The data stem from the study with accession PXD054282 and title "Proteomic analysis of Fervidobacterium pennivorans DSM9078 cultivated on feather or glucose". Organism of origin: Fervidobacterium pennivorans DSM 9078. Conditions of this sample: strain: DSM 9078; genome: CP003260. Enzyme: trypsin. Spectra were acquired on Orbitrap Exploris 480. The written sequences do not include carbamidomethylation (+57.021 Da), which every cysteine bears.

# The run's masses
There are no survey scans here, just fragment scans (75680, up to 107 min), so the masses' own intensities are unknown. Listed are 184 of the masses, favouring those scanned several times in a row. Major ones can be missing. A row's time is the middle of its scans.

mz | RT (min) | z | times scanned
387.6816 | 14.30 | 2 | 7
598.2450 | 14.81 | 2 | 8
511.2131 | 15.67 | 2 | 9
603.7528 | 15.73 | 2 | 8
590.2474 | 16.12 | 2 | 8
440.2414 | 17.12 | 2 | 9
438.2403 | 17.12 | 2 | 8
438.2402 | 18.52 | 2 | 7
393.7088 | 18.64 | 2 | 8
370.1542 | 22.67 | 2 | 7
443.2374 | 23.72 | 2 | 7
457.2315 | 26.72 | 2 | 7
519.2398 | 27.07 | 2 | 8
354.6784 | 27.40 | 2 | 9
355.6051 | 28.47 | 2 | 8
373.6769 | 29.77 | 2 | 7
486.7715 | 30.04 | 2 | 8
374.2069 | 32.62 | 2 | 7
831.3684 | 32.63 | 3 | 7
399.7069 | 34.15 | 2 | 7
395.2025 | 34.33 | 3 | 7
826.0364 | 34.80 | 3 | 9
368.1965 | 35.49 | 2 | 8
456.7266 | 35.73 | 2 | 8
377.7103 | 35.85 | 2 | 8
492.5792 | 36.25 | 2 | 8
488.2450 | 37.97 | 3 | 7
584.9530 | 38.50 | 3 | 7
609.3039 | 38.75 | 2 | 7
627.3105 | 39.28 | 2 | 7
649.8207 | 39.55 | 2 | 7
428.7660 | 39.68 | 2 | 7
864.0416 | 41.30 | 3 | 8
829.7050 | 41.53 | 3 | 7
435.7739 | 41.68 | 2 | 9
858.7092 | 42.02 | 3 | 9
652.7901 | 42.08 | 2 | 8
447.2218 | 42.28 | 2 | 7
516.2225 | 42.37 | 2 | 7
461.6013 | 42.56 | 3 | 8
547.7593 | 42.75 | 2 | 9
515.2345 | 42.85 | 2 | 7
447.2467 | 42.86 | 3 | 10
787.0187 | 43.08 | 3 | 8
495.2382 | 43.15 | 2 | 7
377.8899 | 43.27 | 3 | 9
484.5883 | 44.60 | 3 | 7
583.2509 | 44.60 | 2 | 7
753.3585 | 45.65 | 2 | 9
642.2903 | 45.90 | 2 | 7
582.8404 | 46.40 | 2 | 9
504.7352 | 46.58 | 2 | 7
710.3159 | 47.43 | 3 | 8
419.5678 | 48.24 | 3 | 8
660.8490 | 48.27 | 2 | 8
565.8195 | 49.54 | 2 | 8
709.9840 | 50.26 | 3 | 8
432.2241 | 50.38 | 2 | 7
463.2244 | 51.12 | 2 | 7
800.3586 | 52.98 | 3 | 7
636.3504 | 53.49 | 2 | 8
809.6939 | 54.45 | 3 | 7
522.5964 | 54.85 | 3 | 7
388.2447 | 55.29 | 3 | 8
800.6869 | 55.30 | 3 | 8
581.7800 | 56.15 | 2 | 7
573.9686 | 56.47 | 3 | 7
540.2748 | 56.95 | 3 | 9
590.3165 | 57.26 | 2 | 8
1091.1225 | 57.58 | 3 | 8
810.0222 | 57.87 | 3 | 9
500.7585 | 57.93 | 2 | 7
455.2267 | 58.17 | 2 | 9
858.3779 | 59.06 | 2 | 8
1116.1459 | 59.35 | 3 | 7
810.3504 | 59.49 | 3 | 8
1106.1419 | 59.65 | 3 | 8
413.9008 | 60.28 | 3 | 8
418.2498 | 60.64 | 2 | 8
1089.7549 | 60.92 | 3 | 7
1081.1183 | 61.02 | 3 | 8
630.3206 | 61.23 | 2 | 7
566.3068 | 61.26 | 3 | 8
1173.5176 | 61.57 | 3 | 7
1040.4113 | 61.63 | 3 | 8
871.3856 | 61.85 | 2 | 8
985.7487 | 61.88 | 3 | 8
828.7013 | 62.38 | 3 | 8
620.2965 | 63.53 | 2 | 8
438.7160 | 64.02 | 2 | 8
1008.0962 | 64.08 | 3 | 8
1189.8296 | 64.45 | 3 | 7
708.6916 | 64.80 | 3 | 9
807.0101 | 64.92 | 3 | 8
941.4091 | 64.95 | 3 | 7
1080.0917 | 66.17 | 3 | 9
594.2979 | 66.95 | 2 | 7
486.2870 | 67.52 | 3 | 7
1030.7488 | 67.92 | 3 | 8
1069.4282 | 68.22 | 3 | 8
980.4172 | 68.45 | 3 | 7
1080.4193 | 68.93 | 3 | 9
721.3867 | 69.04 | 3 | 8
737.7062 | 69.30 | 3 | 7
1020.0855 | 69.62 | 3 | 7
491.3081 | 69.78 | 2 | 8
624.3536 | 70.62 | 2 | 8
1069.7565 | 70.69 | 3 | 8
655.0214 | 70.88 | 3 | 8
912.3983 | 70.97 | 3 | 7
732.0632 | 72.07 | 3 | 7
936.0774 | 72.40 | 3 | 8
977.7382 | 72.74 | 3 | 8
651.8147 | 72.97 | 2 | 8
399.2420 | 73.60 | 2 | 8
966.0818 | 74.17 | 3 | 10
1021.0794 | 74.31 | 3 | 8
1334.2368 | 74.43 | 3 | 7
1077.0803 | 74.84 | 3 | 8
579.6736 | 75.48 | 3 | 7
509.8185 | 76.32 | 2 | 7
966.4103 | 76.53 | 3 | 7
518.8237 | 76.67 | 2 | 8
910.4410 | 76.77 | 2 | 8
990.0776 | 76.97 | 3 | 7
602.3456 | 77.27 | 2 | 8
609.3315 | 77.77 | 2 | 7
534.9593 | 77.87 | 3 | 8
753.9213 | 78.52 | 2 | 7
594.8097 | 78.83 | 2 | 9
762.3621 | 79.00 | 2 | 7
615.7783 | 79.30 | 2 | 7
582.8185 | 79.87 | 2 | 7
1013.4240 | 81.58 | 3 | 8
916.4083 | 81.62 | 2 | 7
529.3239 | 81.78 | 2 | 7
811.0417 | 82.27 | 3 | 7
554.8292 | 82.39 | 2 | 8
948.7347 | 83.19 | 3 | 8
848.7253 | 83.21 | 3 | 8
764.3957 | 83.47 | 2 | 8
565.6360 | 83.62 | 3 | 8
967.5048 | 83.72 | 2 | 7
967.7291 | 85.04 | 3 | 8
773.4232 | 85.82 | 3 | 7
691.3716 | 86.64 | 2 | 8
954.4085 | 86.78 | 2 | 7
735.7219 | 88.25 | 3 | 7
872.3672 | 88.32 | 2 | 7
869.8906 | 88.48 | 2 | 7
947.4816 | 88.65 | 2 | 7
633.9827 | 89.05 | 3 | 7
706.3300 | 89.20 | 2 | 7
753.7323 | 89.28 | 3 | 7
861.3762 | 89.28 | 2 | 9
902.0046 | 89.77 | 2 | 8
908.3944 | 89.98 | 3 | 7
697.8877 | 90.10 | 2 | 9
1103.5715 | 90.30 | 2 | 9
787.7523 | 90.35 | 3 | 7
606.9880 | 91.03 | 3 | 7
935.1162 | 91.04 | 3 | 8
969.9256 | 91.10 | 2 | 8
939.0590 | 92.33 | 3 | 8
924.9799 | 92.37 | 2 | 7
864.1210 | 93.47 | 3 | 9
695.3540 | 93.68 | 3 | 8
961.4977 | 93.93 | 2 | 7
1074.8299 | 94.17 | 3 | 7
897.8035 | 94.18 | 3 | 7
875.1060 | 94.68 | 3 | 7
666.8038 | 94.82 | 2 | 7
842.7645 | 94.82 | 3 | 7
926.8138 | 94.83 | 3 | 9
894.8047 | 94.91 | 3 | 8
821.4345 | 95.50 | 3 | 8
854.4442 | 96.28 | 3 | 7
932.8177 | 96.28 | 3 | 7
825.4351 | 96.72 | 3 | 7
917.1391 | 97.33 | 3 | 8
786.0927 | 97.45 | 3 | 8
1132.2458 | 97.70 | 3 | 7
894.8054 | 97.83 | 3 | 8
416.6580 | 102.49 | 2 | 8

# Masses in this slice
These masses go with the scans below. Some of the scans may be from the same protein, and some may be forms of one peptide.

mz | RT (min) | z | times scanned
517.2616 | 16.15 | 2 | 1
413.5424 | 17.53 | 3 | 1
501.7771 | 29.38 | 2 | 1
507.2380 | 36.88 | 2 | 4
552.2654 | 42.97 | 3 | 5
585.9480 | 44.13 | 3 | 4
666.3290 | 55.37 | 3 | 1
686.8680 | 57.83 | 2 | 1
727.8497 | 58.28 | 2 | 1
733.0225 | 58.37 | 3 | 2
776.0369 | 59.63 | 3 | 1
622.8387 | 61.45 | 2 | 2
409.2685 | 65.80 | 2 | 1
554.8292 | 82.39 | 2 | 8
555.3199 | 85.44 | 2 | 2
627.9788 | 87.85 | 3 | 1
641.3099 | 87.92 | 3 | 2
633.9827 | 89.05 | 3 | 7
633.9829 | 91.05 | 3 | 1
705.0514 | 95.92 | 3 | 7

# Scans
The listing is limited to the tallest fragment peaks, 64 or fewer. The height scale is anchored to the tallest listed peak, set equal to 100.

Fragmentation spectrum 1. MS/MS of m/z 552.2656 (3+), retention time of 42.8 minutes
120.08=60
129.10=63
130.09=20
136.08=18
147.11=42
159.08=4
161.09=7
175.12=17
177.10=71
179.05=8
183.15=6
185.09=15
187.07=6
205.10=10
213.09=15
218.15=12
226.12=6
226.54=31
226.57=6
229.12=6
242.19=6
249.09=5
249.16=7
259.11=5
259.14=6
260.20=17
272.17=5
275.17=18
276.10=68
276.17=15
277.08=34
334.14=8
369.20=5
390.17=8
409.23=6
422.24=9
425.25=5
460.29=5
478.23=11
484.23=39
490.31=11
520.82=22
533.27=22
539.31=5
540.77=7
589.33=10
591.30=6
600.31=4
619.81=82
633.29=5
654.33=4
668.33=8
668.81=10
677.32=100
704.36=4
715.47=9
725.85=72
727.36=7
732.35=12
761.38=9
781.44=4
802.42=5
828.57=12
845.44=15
Labelled peaks: 175.12 y1, 276.17 y2, 460.29 y4, 589.33 y5, 704.36 y6, 761.38 y7, 540.77 y9++, 591.30 y10++, 619.81 y11++, 677.32 y12++, 725.85 y13++, 484.23 y13+++, 205.10 b2, 259.14 y2-NH3, 668.33 y12-H2O++, 668.81 y12-NH3++, 177.10 a2, 159.08 internal GT, 185.09 internal PD-CO, 213.09 internal PD, 120.08 immonium F, 136.08 immonium Y
Ranked matches: {"GFPDGTYRGDEAITR": "almost certain"}
Protein: S-layer protein (Ferpe_1923, H9UEM9)

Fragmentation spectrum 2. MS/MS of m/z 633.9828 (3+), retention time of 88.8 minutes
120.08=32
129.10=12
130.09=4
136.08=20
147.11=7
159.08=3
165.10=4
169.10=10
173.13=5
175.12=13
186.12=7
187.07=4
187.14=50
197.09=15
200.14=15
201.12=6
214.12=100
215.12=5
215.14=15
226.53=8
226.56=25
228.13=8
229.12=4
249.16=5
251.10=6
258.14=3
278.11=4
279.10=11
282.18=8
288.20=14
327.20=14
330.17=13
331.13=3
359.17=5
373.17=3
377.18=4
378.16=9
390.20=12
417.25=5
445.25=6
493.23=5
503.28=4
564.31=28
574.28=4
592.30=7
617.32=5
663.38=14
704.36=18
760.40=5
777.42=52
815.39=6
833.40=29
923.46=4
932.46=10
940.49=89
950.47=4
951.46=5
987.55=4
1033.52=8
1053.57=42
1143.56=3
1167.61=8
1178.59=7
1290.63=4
Labelled peaks: 147.11 y1, 390.20 y3, 503.28 y4, 617.32 y5, 704.36 y6, 833.40 y7, 932.46 y8, 1033.52 y9, 330.17 b3, 493.23 b4, 592.30 b5, 129.10 y1-H2O, 130.09 y1-NH3, 258.14 y2-H2O, 373.17 y3-NH3, 815.39 y7-H2O, 1143.56 y10-H2O, 1290.63 y11-H2O, 574.28 b5-H2O, 187.14 a2, 950.47 precursor++, 331.13 internal ESN, 359.17 internal FQT-H2O, 377.18 internal FQT, 378.16 internal DYV, 120.08 immonium F, 136.08 immonium Y
Ranked matches: {"TLDYVFQTVESNINEK": "almost certain"}
Protein: S-layer protein (Ferpe_1923, H9UEM9)
Likely interfering peptide: VNIYNVFELR (2+, m/z 633.85): 175.12 y1, 214.12 b2, 288.20 y2, 327.20 b3, 417.25 y3, 564.31 y4, 663.38 y5, 777.42 y6, 940.49 y7, 1053.57 y8, 1167.61 y9

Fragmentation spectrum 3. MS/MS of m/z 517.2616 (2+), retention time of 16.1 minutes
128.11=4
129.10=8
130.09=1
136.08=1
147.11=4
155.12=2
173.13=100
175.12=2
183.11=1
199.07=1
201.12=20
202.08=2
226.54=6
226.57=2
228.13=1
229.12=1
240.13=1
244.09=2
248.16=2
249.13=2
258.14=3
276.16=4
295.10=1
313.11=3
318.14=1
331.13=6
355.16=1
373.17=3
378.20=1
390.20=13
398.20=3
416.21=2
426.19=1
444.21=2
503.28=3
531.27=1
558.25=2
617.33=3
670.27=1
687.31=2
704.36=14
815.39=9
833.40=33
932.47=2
Against scan 2, the neutral mass is about 866.42 Da lighter. Recurring here: scan 2's y1, y3, y4, y5, y6, y7 and y8.
Labelled peaks: 147.11 y1, 276.16 y2, 390.20 y3, 503.28 y4, 617.33 y5, 704.36 y6, 833.40 y7, 932.47 y8, 201.12 b2, 129.10 y1-H2O, 130.09 y1-NH3, 258.14 y2-H2O, 373.17 y3-NH3, 815.39 y7-H2O, 183.11 b2-H2O, 173.13 a2, 202.08 internal SN, 228.13 internal NI, 229.12 internal VE, 244.09 internal NE, 313.11 internal ESN-H2O, 331.13 internal ESN, 444.21 internal ESNI
Ranked matches: {"TVESNINEK": "almost certain"}
Protein: S-layer protein (Ferpe_1923, H9UEM9)

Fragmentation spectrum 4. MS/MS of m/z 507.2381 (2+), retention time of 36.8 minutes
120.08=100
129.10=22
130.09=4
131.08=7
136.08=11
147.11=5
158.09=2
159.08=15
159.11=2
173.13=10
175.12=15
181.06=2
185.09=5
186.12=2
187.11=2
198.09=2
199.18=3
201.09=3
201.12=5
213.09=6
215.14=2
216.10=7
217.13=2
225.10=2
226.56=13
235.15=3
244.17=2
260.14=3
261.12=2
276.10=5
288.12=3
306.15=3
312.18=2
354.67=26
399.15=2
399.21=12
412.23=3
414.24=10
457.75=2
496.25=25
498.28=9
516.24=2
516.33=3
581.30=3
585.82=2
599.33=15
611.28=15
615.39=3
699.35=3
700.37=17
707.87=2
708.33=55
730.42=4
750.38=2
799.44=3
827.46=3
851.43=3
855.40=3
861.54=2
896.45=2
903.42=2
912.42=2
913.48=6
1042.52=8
Labelled peaks: 175.12 y1, 496.25 y4, 611.28 y5, 708.33 y6, 354.67 y6++, 855.40 y7, 912.42 y8, 159.08 b2, 306.15 b3, 158.09 y1-NH3, 131.08 a2, 185.09 internal PD-CO, 213.09 internal PD, 120.08 immonium F, 136.08 immonium Y
Ranked matches: {"TGFPDGTYR": "almost certain"}
Protein: S-layer protein (Ferpe_1923, H9UEM9)

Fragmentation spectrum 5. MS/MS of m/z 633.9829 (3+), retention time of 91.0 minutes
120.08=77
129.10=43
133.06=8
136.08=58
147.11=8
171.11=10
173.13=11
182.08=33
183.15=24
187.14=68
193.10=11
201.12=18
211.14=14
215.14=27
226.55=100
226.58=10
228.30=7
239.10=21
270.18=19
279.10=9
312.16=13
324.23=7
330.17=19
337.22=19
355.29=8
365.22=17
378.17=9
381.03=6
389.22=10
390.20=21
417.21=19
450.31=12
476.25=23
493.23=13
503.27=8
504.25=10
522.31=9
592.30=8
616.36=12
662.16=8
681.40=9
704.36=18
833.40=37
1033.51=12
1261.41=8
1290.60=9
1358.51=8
The same precursor as scan 2, but 2 min later. Recurring here: scan 2's b4, b5, y1, y3, y4, y6, y7 and y9.
Labelled peaks: 147.11 y1, 390.20 y3, 503.27 y4, 704.36 y6, 833.40 y7, 417.21 y7++, 1033.51 y9, 215.14 b2, 330.17 b3, 493.23 b4, 592.30 b5, 129.10 y1-H2O, 187.14 a2, 173.13 internal TV-CO, 201.12 internal TV, 279.10 internal DY, 378.17 internal DYV, 476.25 internal VFQT, 120.08 immonium F, 136.08 immonium Y
Ranked matches: {"TLDYVFQTVESNINEK": "almost certain"}
Protein: S-layer protein (Ferpe_1923, H9UEM9)

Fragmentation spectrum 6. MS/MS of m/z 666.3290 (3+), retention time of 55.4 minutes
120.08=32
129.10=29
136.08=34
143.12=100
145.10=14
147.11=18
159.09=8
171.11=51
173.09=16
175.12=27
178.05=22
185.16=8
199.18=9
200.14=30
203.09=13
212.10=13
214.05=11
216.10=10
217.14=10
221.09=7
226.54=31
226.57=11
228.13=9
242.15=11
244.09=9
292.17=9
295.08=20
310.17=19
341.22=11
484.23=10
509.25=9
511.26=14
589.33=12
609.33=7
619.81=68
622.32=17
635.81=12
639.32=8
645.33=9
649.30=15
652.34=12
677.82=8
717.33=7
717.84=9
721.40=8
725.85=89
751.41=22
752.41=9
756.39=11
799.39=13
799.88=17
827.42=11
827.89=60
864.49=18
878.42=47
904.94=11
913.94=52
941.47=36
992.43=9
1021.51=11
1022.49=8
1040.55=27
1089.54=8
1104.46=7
Relative to scan 1, the neutral mass is about 342.19 Da heavier. The peaks in common include scan 1's y1, y5, y11++ and y13++.
Labelled peaks: 175.12 y1, 589.33 y5, 619.81 y11++, 725.85 y13++, 799.39 y14++, 827.89 y15++, 878.42 y16++, 913.94 y17++, 171.11 b2, 242.15 b3, 717.33 y13-NH3++, 904.94 y17-H2O++, 143.12 a2, 145.10 internal AT-CO, 173.09 internal AT, 120.08 immonium F, 136.08 immonium Y, 717.84 y13-NH3++ isotope, 799.88 y14++ isotope
Ranked matches: {"GIATGFPDGTYRGDEAITR": "highly likely"}
Protein: S-layer protein (Ferpe_1923, H9UEM9)

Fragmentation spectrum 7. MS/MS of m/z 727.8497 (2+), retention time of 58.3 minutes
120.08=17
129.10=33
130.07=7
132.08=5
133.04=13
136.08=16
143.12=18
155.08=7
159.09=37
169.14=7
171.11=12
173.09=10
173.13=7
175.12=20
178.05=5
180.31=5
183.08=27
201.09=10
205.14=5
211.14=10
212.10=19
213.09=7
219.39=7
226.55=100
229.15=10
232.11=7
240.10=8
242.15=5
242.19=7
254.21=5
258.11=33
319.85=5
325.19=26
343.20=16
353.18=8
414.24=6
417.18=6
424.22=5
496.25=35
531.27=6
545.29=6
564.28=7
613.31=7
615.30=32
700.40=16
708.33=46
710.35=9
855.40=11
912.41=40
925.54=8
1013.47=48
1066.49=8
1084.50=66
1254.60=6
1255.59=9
Relative to scan 4, the neutral mass is about 441.22 Da heavier. Recurring here: that scan's y1, y4, y6, y7 and y8.
Labelled peaks: 175.12 y1, 496.25 y4, 708.33 y6, 855.40 y7, 912.41 y8, 1013.47 y9, 1084.50 y10, 1254.60 y12, 201.09 b2, 258.11 b3, 1066.49 y10-H2O, 183.08 b2-H2O, 240.10 b3-H2O, 353.18 b4-H2O, 424.22 b5-H2O, 173.09 a2, 143.12 internal GI-CO, 171.11 internal GI, 213.09 internal PD, 343.20 internal GIAT, 120.08 immonium F, 136.08 immonium Y
Ranked matches: {"EAGIATGFPDGTYR": "almost certain"}
Protein: S-layer protein (Ferpe_1923, H9UEM9)

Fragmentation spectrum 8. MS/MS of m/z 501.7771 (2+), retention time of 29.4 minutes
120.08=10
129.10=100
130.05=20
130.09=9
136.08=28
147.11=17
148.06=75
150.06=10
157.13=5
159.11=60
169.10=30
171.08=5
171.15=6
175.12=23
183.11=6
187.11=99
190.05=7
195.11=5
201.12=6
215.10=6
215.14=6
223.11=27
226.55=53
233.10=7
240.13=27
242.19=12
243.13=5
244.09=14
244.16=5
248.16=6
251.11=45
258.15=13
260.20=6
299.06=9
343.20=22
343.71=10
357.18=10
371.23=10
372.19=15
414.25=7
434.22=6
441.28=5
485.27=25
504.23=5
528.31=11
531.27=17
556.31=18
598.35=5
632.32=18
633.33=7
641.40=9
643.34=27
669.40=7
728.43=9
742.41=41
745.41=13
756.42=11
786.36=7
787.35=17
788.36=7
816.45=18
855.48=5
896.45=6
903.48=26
Labelled peaks: 148.06 y1, 504.23 y4, 632.32 y5, 745.41 y6, 816.45 y7, 903.48 y8, 187.11 b2, 258.15 b3, 371.23 b4, 742.41 b7, 855.48 b8, 130.05 y1-H2O, 243.13 y2-H2O, 169.10 b2-H2O, 240.13 b3-H2O, 159.11 a2, 242.19 internal LK, 244.09 internal QD, 357.18 internal QDI, 372.19 internal KQD, 441.28 internal ALKQ, 485.27 internal LKQD
Ranked matches: {"VSALKQDIE": "almost certain"}
Protein: S-layer protein (Ferpe_1923, H9UEM9)

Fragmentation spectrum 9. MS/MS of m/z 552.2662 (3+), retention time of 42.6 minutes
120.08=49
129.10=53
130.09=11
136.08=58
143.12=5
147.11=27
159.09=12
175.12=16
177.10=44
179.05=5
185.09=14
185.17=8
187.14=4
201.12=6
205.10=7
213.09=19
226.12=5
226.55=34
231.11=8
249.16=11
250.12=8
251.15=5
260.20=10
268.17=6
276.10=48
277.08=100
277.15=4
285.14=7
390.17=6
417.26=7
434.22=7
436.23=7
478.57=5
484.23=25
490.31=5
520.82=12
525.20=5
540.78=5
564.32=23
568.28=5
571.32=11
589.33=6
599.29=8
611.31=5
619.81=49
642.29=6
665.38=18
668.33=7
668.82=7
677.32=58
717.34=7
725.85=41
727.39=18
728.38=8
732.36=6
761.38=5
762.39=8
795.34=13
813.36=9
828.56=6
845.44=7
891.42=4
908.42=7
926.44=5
The same precursor as scan 1 and at about the same time. Recurring here: that scan's y1, y5, y7, y9++, y11++, y12++, y13++ and y13+++.
Labelled peaks: 175.12 y1, 589.33 y5, 761.38 y7, 540.78 y9++, 619.81 y11++, 677.32 y12++, 725.85 y13++, 484.23 y13+++, 205.10 b2, 571.32 y5-H2O, 717.34 y13-NH3++, 177.10 a2, 120.08 immonium F, 136.08 immonium Y
Ranked matches: {"GFPDGTYRGDEAITR": "almost certain"}
Protein: S-layer protein (Ferpe_1923, H9UEM9)

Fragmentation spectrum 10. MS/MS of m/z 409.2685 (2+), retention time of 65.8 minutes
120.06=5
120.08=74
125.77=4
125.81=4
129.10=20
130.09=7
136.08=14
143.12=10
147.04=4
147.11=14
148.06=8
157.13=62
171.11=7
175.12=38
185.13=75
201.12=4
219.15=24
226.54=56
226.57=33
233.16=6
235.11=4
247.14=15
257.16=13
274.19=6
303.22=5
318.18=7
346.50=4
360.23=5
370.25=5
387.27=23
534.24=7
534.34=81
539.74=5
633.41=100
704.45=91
Labelled peaks: 175.12 y1, 274.19 y2, 387.27 y3, 534.34 y4, 633.41 y5, 704.45 y6, 185.13 b2, 257.16 y2-NH3, 370.25 y3-NH3, 157.13 a2, 143.12 internal AV-CO, 171.11 internal AV, 219.15 internal VF-CO, 247.14 internal VF, 318.18 internal AVF, 360.23 internal VFL, 120.08 immonium F
Ranked matches: {"IAVFLVR": "almost certain"}
Protein: S-layer protein (Ferpe_1923, H9UEM9)

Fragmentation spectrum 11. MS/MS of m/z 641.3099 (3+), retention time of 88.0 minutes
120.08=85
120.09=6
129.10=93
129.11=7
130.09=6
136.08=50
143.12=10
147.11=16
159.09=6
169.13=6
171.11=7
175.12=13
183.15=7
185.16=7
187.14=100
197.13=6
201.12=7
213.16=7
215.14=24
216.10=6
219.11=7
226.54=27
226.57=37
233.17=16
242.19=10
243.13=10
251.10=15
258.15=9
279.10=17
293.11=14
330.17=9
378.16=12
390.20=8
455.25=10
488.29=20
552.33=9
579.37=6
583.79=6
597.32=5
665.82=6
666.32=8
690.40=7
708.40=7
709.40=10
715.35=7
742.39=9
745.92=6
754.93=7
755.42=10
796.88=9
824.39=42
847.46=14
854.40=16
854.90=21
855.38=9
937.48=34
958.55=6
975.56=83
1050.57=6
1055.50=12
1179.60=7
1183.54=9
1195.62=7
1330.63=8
Against scan 5, this peptide measures about 21.98 Da heavier. Shared peaks include scan 5's b2, b3, y1 and y3. Shifted by that mass: scan 5's y7 to 855.38, y9 to 1055.50.
Labelled peaks: 147.11 y1, 390.20 y3, 855.38 y7, 1055.50 y9, 1330.63 y11, 665.82 y11++, 715.35 y12++, 796.88 y13++, 854.40 y14++, 215.14 b2, 330.17 b3, 129.10 y1-H2O, 130.09 y1-NH3, 258.15 y2-H2O, 197.13 b2-H2O, 187.14 a2, 378.16 internal DYV, 120.08 immonium F, 136.08 immonium Y, 666.32 y11++ isotope, 854.90 y14++ isotope
Ranked matches: {"TLDYVFQTVESNINEK with a sodium ion in place of a proton (+21.982 Da); the site is not settled": "highly likely"}
Protein: S-layer protein (Ferpe_1923, H9UEM9)

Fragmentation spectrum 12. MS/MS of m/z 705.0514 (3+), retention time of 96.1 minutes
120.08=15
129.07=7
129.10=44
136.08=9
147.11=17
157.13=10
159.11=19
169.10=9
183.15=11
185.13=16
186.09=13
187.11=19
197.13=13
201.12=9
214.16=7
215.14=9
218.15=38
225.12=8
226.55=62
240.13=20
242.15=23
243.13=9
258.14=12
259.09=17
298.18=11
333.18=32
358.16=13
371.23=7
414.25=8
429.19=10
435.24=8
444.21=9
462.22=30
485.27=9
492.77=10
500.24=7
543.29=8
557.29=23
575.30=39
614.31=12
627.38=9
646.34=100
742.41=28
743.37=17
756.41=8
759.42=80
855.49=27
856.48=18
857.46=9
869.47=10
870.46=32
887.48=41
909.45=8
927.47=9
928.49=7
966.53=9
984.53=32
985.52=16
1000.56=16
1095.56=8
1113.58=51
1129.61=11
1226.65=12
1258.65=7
Against scan 8, this peptide measures about 1110.59 Da heavier. Recurring here: that scan's b2, b3, b4, b7 and b8. Moved by the same mass: scan 8's y1 to 1258.65 (y11 here).
Labelled peaks: 147.11 y1, 218.15 y2, 333.18 y3, 462.22 y4, 575.30 y5, 646.34 y6, 759.42 y7, 887.48 y8, 1000.56 y9, 1129.61 y10, 1258.65 y11, 187.11 b2, 258.14 b3, 371.23 b4, 627.38 b6, 742.41 b7, 855.49 b8, 984.53 b9, 492.77 b9++, 1113.58 b10, 557.29 b10++, 1226.65 b11, 129.10 y1-H2O, 201.12 y2-NH3, 444.21 y4-H2O, 869.47 y8-H2O, 870.46 y8-NH3, 435.24 y8-H2O++, 169.10 b2-H2O, 240.13 b3-H2O, 966.53 b9-H2O, 1095.56 b10-H2O, 159.11 a2, 157.13 internal AL-CO, 185.13 internal AL, 214.16 internal LQ-CO, 215.14 internal IE-CO, 225.12 internal IE-H2O, 242.15 internal LQ, 243.13 internal IE, 259.09 internal EE, 358.16 internal DIE, 485.27 internal LKQD, 500.24 internal EELQ
Ranked matches: {"VSALKQDIEELQIALEDAK": "almost certain"}
Protein: S-layer protein (Ferpe_1923, H9UEM9)

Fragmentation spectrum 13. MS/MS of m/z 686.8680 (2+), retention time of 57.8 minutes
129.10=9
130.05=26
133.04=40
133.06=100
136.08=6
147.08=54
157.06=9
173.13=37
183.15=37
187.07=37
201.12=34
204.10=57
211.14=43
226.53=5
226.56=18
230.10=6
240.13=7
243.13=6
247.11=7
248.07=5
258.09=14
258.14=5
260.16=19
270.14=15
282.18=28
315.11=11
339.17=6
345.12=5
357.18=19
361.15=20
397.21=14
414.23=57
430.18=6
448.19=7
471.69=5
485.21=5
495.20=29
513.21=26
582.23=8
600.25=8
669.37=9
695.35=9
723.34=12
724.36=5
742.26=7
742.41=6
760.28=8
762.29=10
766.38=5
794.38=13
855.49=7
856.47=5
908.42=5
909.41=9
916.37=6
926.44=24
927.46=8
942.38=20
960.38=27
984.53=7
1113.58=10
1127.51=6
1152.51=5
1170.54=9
Relative to scan 8, the neutral mass is about 370.18 Da heavier. The peaks in common include scan 8's b3, b7 and b8.
Labelled peaks: 147.08 y1, 260.16 y2, 258.14 b3, 742.41 b7, 855.49 b8, 984.53 b9, 1113.58 b10, 130.05 y1-NH3, 243.13 y2-NH3, 240.13 b3-H2O
Ranked matches: {"VSALKQDIEELQ": "more likely than not"}
Protein: S-layer protein (Ferpe_1923, H9UEM9), if the peptide is right

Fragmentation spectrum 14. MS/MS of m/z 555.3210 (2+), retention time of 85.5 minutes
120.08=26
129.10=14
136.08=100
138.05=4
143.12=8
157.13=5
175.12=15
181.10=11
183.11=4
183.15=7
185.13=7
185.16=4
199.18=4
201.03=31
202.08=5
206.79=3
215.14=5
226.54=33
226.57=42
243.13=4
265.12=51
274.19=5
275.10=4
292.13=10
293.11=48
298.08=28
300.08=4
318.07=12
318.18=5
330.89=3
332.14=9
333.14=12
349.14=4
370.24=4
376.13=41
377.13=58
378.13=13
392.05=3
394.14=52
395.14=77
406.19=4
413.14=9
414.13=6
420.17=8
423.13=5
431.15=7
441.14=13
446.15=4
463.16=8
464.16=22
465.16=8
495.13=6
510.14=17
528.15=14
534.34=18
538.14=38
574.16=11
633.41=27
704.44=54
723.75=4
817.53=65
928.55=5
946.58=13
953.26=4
Against scan 10, the neutral mass is about 292.11 Da heavier. Shared peaks include scan 10's y1, y2, y4, y5 and y6.
Labelled peaks: 175.12 y1, 274.19 y2, 534.34 y4, 633.41 y5, 704.44 y6, 817.53 y7, 946.58 y8, 293.11 b2, 406.19 b3, 370.24 y3-NH3, 275.10 b2-H2O, 265.12 a2, 318.18 internal AVF, 120.08 immonium F, 136.08 immonium Y
Ranked matches: {"YQ[Deamidated]IAVFLVR": "almost certain"}
Protein: S-layer protein (Ferpe_1923, H9UEM9)

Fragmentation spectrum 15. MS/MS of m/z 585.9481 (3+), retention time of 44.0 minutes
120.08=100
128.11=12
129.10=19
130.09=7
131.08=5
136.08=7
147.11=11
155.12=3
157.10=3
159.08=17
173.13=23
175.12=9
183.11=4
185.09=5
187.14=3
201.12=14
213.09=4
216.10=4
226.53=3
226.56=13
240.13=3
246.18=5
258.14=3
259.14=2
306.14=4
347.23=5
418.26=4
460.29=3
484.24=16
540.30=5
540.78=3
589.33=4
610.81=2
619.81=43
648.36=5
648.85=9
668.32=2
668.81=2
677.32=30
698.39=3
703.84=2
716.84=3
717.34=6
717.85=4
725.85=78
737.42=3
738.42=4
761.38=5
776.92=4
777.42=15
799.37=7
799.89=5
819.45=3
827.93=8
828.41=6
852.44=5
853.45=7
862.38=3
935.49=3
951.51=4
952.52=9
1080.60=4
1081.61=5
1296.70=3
Compared with scan 9, this peptide measures about 101.05 Da heavier. The peaks in common include that scan's y1, y5, y7, y11++, y12++, y13++ and y13+++. Moved by the same mass: scan 9's b2 to 306.14 (b3 here).
Labelled peaks: 175.12 y1, 460.29 y4, 589.33 y5, 761.38 y7, 619.81 y11++, 677.32 y12++, 725.85 y13++, 484.24 y13+++, 159.08 b2, 306.14 b3, 259.14 y2-NH3, 610.81 y11-H2O++, 668.32 y12-H2O++, 668.81 y12-NH3++, 716.84 y13-H2O++, 717.34 y13-NH3++, 131.08 a2, 185.09 internal PD-CO, 213.09 internal PD, 120.08 immonium F, 136.08 immonium Y
Ranked matches: {"TGFPDGTYRGDEAITR": "almost certain"}
Protein: S-layer protein (Ferpe_1923, H9UEM9)

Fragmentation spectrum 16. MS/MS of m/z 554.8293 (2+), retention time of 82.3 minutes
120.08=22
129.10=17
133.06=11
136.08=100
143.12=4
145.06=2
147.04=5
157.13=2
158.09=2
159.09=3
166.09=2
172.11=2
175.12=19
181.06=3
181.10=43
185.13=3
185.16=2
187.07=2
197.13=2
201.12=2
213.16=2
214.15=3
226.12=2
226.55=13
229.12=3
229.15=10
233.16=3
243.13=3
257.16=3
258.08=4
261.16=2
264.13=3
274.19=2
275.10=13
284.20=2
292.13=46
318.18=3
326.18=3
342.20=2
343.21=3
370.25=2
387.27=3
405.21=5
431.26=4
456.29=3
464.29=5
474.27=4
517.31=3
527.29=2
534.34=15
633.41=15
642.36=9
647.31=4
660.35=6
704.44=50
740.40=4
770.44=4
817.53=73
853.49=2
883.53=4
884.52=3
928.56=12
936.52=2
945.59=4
Relative to scan 14, this peptide measures about 0.98 Da lighter. Recurring here: that scan's y1, y2, y4, y5, y6 and y7. Shifted by that mass: that scan's b2 to 292.13, b3 to 405.21, y8 to 945.59.
Labelled peaks: 175.12 y1, 274.19 y2, 387.27 y3, 534.34 y4, 633.41 y5, 704.44 y6, 817.53 y7, 945.59 y8, 292.13 b2, 405.21 b3, 158.09 y1-NH3, 257.16 y2-NH3, 370.25 y3-NH3, 517.31 y4-NH3, 928.56 y8-NH3, 275.10 b2-NH3, 264.13 a2, 157.13 internal IA-CO, 185.13 internal IA, 185.16 internal LV-CO, 213.16 internal LV, 233.16 internal FL-CO, 261.16 internal FL, 284.20 internal IAV, 318.18 internal AVF, 431.26 internal IAVF, 120.08 immonium F, 136.08 immonium Y
Ranked matches: {"YQIAVFLVR": "almost certain"}
Protein: S-layer protein (Ferpe_1923, H9UEM9)
Likely interfering peptide: TRPTAVNLFWALDR (3+, m/z 553.97): 474.27 y4, 527.29 b5, 660.35 y5, 740.40 b7, 853.49 b8

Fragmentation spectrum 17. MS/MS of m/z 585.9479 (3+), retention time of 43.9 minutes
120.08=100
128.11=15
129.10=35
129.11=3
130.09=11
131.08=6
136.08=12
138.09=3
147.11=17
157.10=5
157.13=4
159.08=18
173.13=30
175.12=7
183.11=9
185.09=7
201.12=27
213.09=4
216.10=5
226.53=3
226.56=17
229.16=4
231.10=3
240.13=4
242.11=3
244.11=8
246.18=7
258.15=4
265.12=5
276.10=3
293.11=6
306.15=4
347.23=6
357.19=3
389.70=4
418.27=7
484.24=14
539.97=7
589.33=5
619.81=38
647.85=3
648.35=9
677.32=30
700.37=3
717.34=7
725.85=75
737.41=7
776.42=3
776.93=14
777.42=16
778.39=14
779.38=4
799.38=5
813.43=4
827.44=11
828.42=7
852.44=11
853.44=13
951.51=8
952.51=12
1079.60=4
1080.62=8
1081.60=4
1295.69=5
The same precursor as scan 15 and at about the same time. Recurring here: that scan's b2, b3, y1, y5, y11++, y12++, y13++ and y13+++.
Labelled peaks: 175.12 y1, 589.33 y5, 619.81 y11++, 677.32 y12++, 725.85 y13++, 484.24 y13+++, 799.38 y14++, 159.08 b2, 306.15 b3, 131.08 a2, 185.09 internal PD-CO, 213.09 internal PD, 265.12 internal TY, 120.08 immonium F, 129.11 immonium R, 136.08 immonium Y
Ranked matches: {"TGFPDGTYRGDEAITR": "highly likely"}
Protein: S-layer protein (Ferpe_1923, H9UEM9)

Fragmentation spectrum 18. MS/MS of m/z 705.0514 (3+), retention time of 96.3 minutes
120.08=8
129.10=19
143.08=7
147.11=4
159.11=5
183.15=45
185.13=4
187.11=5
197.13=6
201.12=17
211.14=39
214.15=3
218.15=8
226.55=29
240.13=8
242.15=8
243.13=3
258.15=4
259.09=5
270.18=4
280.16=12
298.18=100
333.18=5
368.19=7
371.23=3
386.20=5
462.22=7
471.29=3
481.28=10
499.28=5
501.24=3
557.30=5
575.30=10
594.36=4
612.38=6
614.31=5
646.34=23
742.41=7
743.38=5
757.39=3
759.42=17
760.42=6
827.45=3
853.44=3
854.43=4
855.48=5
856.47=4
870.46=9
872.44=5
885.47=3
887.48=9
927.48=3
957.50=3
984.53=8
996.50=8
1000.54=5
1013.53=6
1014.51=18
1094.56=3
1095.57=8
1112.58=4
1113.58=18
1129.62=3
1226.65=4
The same precursor as scan 12 and at about the same time. The peaks in common include scan 12's y2, y3, y4, y5, y6, y7, y8 and y10.
Labelled peaks: 147.11 y1, 218.15 y2, 333.18 y3, 462.22 y4, 575.30 y5, 646.34 y6, 759.42 y7, 887.48 y8, 1129.62 y10, 187.11 b2, 258.15 b3, 371.23 b4, 742.41 b7, 855.48 b8, 984.53 b9, 1113.58 b10, 557.30 b10++, 1226.65 b11, 129.10 y1-H2O, 201.12 y2-NH3, 870.46 y8-NH3, 1112.58 y10-NH3, 240.13 b3-H2O, 1095.57 b10-H2O, 159.11 a2
Ranked matches: {"VSALKQDIEELQIALEDAK": "almost certain"}
Protein: S-layer protein (Ferpe_1923, H9UEM9)

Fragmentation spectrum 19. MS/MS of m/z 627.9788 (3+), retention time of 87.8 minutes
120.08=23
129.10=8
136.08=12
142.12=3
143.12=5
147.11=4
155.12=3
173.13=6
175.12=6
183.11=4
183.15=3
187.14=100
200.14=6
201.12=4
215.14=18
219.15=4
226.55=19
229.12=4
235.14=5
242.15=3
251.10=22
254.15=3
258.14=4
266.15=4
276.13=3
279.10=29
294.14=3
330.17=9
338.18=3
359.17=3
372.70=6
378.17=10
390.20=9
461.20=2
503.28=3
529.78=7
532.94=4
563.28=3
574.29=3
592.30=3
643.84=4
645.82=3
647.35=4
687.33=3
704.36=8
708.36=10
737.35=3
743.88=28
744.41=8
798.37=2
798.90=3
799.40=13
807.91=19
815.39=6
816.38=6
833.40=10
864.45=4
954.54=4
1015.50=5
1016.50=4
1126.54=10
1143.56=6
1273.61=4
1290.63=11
Against scan 2, this peptide measures about 18.01 Da lighter. Shared peaks include that scan's b3, b5, y1, y3, y4, y6 and y7. Shifted by that mass: that scan's y9 to 1015.50.
Labelled peaks: 147.11 y1, 390.20 y3, 503.28 y4, 704.36 y6, 833.40 y7, 1015.50 y9, 1143.56 y10, 1290.63 y11, 645.82 y11++, 215.14 b2, 330.17 b3, 592.30 b5, 129.10 y1-H2O, 258.14 y2-H2O, 687.33 y6-NH3, 815.39 y7-H2O, 1126.54 y10-NH3, 563.28 y10-H2O++, 1273.61 y11-NH3, 574.29 b5-H2O, 187.14 a2, 155.12 internal T[Dehydrated]V-CO, 183.11 internal T[Dehydrated]V, 201.12 internal LD-CO, 229.12 internal LD, 251.10 internal DY-CO, 276.13 internal FQ, 279.10 internal DY, 359.17 internal FQT[Dehydrated], 378.17 internal DYV, 120.08 immonium F, 136.08 immonium Y
Ranked matches: {"TLDYVFQT[Dehydrated]VESNINEK": "highly likely"}
Protein: S-layer protein (Ferpe_1923, H9UEM9)

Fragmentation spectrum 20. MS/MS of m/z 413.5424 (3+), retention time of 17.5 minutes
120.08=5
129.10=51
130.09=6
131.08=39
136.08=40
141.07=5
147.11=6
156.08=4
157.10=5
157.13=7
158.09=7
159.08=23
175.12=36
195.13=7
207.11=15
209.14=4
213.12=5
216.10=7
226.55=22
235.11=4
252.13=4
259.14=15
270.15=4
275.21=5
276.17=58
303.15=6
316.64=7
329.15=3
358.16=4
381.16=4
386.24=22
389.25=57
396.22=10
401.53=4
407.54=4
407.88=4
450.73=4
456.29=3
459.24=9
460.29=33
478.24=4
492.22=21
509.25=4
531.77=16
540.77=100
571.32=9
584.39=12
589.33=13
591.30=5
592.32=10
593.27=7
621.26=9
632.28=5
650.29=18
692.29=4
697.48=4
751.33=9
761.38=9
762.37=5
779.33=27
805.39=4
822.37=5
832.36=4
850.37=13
Relative to scan 1, this peptide measures about 416.17 Da lighter. Shared peaks include scan 1's y1, y2, y4, y5, y7, y9++ and y10++.
Labelled peaks: 175.12 y1, 276.17 y2, 389.25 y3, 195.13 y3++, 460.29 y4, 589.33 y5, 761.38 y7, 459.24 y8++, 540.77 y9++, 591.30 y10++, 159.08 b2, 478.24 b4, 650.29 b6, 779.33 b7, 850.37 b8, 158.09 y1-NH3, 259.14 y2-NH3, 571.32 y5-H2O, 450.73 y8-NH3++, 531.77 y9-H2O++, 141.07 b2-H2O, 632.28 b6-H2O, 316.64 b6-H2O++, 381.16 b7-H2O++, 832.36 b8-H2O, 131.08 a2, 751.33 a7, 822.37 a8, 407.54 precursor-H2O+++, 329.15 internal RGD, 492.22 internal YRGD, 136.08 immonium Y, 407.88 precursor-H2O+++ isotope
Ranked matches: {"GTYRGDEAITR": "almost certain"}
Protein: S-layer protein (Ferpe_1923, H9UEM9)

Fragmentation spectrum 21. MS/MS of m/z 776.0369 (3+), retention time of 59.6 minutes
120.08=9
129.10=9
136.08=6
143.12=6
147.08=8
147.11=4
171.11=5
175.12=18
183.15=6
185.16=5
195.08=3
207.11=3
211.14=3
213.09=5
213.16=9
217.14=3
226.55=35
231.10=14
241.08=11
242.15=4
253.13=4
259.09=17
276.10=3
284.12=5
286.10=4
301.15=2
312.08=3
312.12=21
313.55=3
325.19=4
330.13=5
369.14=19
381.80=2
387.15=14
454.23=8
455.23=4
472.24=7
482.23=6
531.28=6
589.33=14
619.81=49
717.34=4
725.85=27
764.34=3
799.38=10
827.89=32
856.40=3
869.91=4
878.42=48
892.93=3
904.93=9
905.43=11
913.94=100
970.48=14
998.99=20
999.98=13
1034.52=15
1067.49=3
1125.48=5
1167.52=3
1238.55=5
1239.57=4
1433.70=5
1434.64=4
Relative to scan 6, this peptide measures about 329.12 Da heavier. Shared peaks include scan 6's y1, y5, y11++, y13++, y14++, y15++, y16++ and y17++.
Labelled peaks: 175.12 y1, 589.33 y5, 619.81 y11++, 725.85 y13++, 799.38 y14++, 827.89 y15++, 878.42 y16++, 913.94 y17++, 970.48 y18++, 998.99 y19++, 1034.52 y20++, 259.09 b2, 330.13 b3, 387.15 b4, 717.34 y13-NH3++, 869.91 y16-NH3++, 904.93 y17-H2O++, 905.43 y17-NH3++, 241.08 b2-H2O, 312.12 b3-H2O, 369.14 b4-H2O, 482.23 b5-H2O, 1067.49 b21-H2O++, 231.10 a2, 143.12 internal GI-CO, 171.11 internal GI, 213.09 internal PD, 242.15 internal AGI, 120.08 immonium F, 136.08 immonium Y
Ranked matches: {"EEAGIATGFPDGTYRGDEAITR": "almost certain"}
Protein: S-layer protein (Ferpe_1923, H9UEM9)

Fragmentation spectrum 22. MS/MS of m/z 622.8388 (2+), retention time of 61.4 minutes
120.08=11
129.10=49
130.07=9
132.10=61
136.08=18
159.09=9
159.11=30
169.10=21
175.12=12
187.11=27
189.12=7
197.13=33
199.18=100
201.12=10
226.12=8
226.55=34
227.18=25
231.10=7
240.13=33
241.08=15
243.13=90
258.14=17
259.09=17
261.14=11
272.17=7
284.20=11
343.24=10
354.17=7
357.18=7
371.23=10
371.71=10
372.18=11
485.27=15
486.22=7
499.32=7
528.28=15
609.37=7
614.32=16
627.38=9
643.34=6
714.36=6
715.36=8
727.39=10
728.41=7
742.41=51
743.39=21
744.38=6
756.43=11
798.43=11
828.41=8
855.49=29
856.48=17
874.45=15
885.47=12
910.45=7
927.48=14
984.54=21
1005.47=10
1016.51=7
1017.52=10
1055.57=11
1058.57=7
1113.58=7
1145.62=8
Compared with scan 8, the neutral mass is about 242.12 Da heavier. Recurring here: scan 8's b2, b3, b4, b7 and b8. Shifted by that mass: that scan's y5 to 874.45 (y7 here), y7 to 1058.57 (y9 here).
Labelled peaks: 132.10 y1, 261.14 y2, 874.45 y7, 1058.57 y9, 187.11 b2, 258.14 b3, 371.23 b4, 627.38 b6, 742.41 b7, 371.71 b7++, 855.49 b8, 984.54 b9, 1113.58 b10, 243.13 y2-H2O, 372.18 y3-H2O, 485.27 y8-H2O++, 169.10 b2-H2O, 240.13 b3-H2O, 609.37 b6-H2O, 159.11 a2, 343.24 a4, 231.10 internal EE-CO, 241.08 internal EE-H2O, 259.09 internal EE, 357.18 internal QDI, 486.22 internal QDIE
Ranked matches: {"VSALKQDIEEL": "almost certain"}
Protein: S-layer protein (Ferpe_1923, H9UEM9)

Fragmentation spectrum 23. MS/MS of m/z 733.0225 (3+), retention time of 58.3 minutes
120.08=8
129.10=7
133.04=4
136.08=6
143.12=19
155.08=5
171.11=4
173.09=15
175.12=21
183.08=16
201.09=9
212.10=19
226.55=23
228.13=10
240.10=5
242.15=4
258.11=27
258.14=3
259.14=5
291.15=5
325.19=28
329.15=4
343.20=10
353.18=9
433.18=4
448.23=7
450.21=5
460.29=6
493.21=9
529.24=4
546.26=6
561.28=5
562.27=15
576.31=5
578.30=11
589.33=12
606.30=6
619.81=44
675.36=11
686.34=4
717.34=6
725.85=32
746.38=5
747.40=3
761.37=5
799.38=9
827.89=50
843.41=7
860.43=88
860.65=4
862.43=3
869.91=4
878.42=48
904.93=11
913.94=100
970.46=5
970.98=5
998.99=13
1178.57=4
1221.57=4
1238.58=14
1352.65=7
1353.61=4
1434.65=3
Compared with scan 21, this peptide measures about 129.04 Da lighter. The peaks in common include that scan's y11++, y13++, y14++, y15++, y16++, y17++, y18++ and y19++. Moved by the same mass: scan 21's b3 to 201.09 (b2 here), b4 to 258.11 (b3 here).
Labelled peaks: 175.12 y1, 460.29 y4, 589.33 y5, 761.37 y7, 619.81 y11++, 725.85 y13++, 799.38 y14++, 827.89 y15++, 878.42 y16++, 913.94 y17++, 970.46 y18++, 998.99 y19++, 201.09 b2, 258.11 b3, 259.14 y2-NH3, 686.34 y6-H2O, 1221.57 y11-NH3, 717.34 y13-NH3++, 869.91 y16-NH3++, 904.93 y17-H2O++, 183.08 b2-H2O, 240.10 b3-H2O, 353.18 b4-H2O, 173.09 a2, 143.12 internal GI-CO, 171.11 internal GI, 242.15 internal AGI, 343.20 internal GIAT, 120.08 immonium F, 136.08 immonium Y
Ranked matches: {"EAGIATGFPDGTYRGDEAITR": "almost certain"}
Protein: S-layer protein (Ferpe_1923, H9UEM9)

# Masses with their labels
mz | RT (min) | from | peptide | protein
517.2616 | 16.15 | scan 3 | TVESNINEK | S-layer protein (H9UEM9)
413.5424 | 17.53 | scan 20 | GTYRGDEAITR | S-layer protein (H9UEM9)
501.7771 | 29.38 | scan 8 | VSALKQDIE | S-layer protein (H9UEM9)
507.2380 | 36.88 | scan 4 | TGFPDGTYR | S-layer protein (H9UEM9)
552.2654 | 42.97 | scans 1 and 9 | GFPDGTYRGDEAITR | S-layer protein (H9UEM9)
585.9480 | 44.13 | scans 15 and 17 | TGFPDGTYRGDEAITR | S-layer protein (H9UEM9)
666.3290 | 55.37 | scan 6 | GIATGFPDGTYRGDEAITR | S-layer protein (H9UEM9)
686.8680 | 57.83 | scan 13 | VSALKQDIEELQ (uncertain) | S-layer protein (H9UEM9), if the peptide is right
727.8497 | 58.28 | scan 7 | EAGIATGFPDGTYR | S-layer protein (H9UEM9)
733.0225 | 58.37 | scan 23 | EAGIATGFPDGTYRGDEAITR | S-layer protein (H9UEM9)
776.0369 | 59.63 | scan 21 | EEAGIATGFPDGTYRGDEAITR | S-layer protein (H9UEM9)
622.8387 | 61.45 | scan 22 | VSALKQDIEEL | S-layer protein (H9UEM9)
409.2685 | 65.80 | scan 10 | IAVFLVR | S-layer protein (H9UEM9)
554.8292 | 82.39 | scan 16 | YQIAVFLVR | S-layer protein (H9UEM9)
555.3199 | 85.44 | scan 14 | YQ[Deamidated]IAVFLVR | S-layer protein (H9UEM9)
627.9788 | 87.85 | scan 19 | TLDYVFQT[Dehydrated]VESNINEK | S-layer protein (H9UEM9)
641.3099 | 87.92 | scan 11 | TLDYVFQTVESNINEK and a sodium ion in place of a proton (+21.982 Da), position not fixed by the fragments | S-layer protein (H9UEM9)
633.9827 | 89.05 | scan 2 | TLDYVFQTVESNINEK | S-layer protein (H9UEM9)
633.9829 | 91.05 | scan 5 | TLDYVFQTVESNINEK | S-layer protein (H9UEM9)
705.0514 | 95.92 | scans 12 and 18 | VSALKQDIEELQIALEDAK | S-layer protein (H9UEM9)

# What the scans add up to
- Scans 1, 2, 3, 4, 5, 6, 7, 8, 9, 10, 11, 12, 14, 15, 16, 17, 18, 19, 20, 21, 22 and 23: 15 peptides of S-layer protein (Ferpe_1923, H9UEM9). These scans cover residues 38-103 of its 429 residues. Scan 13 may belong here too.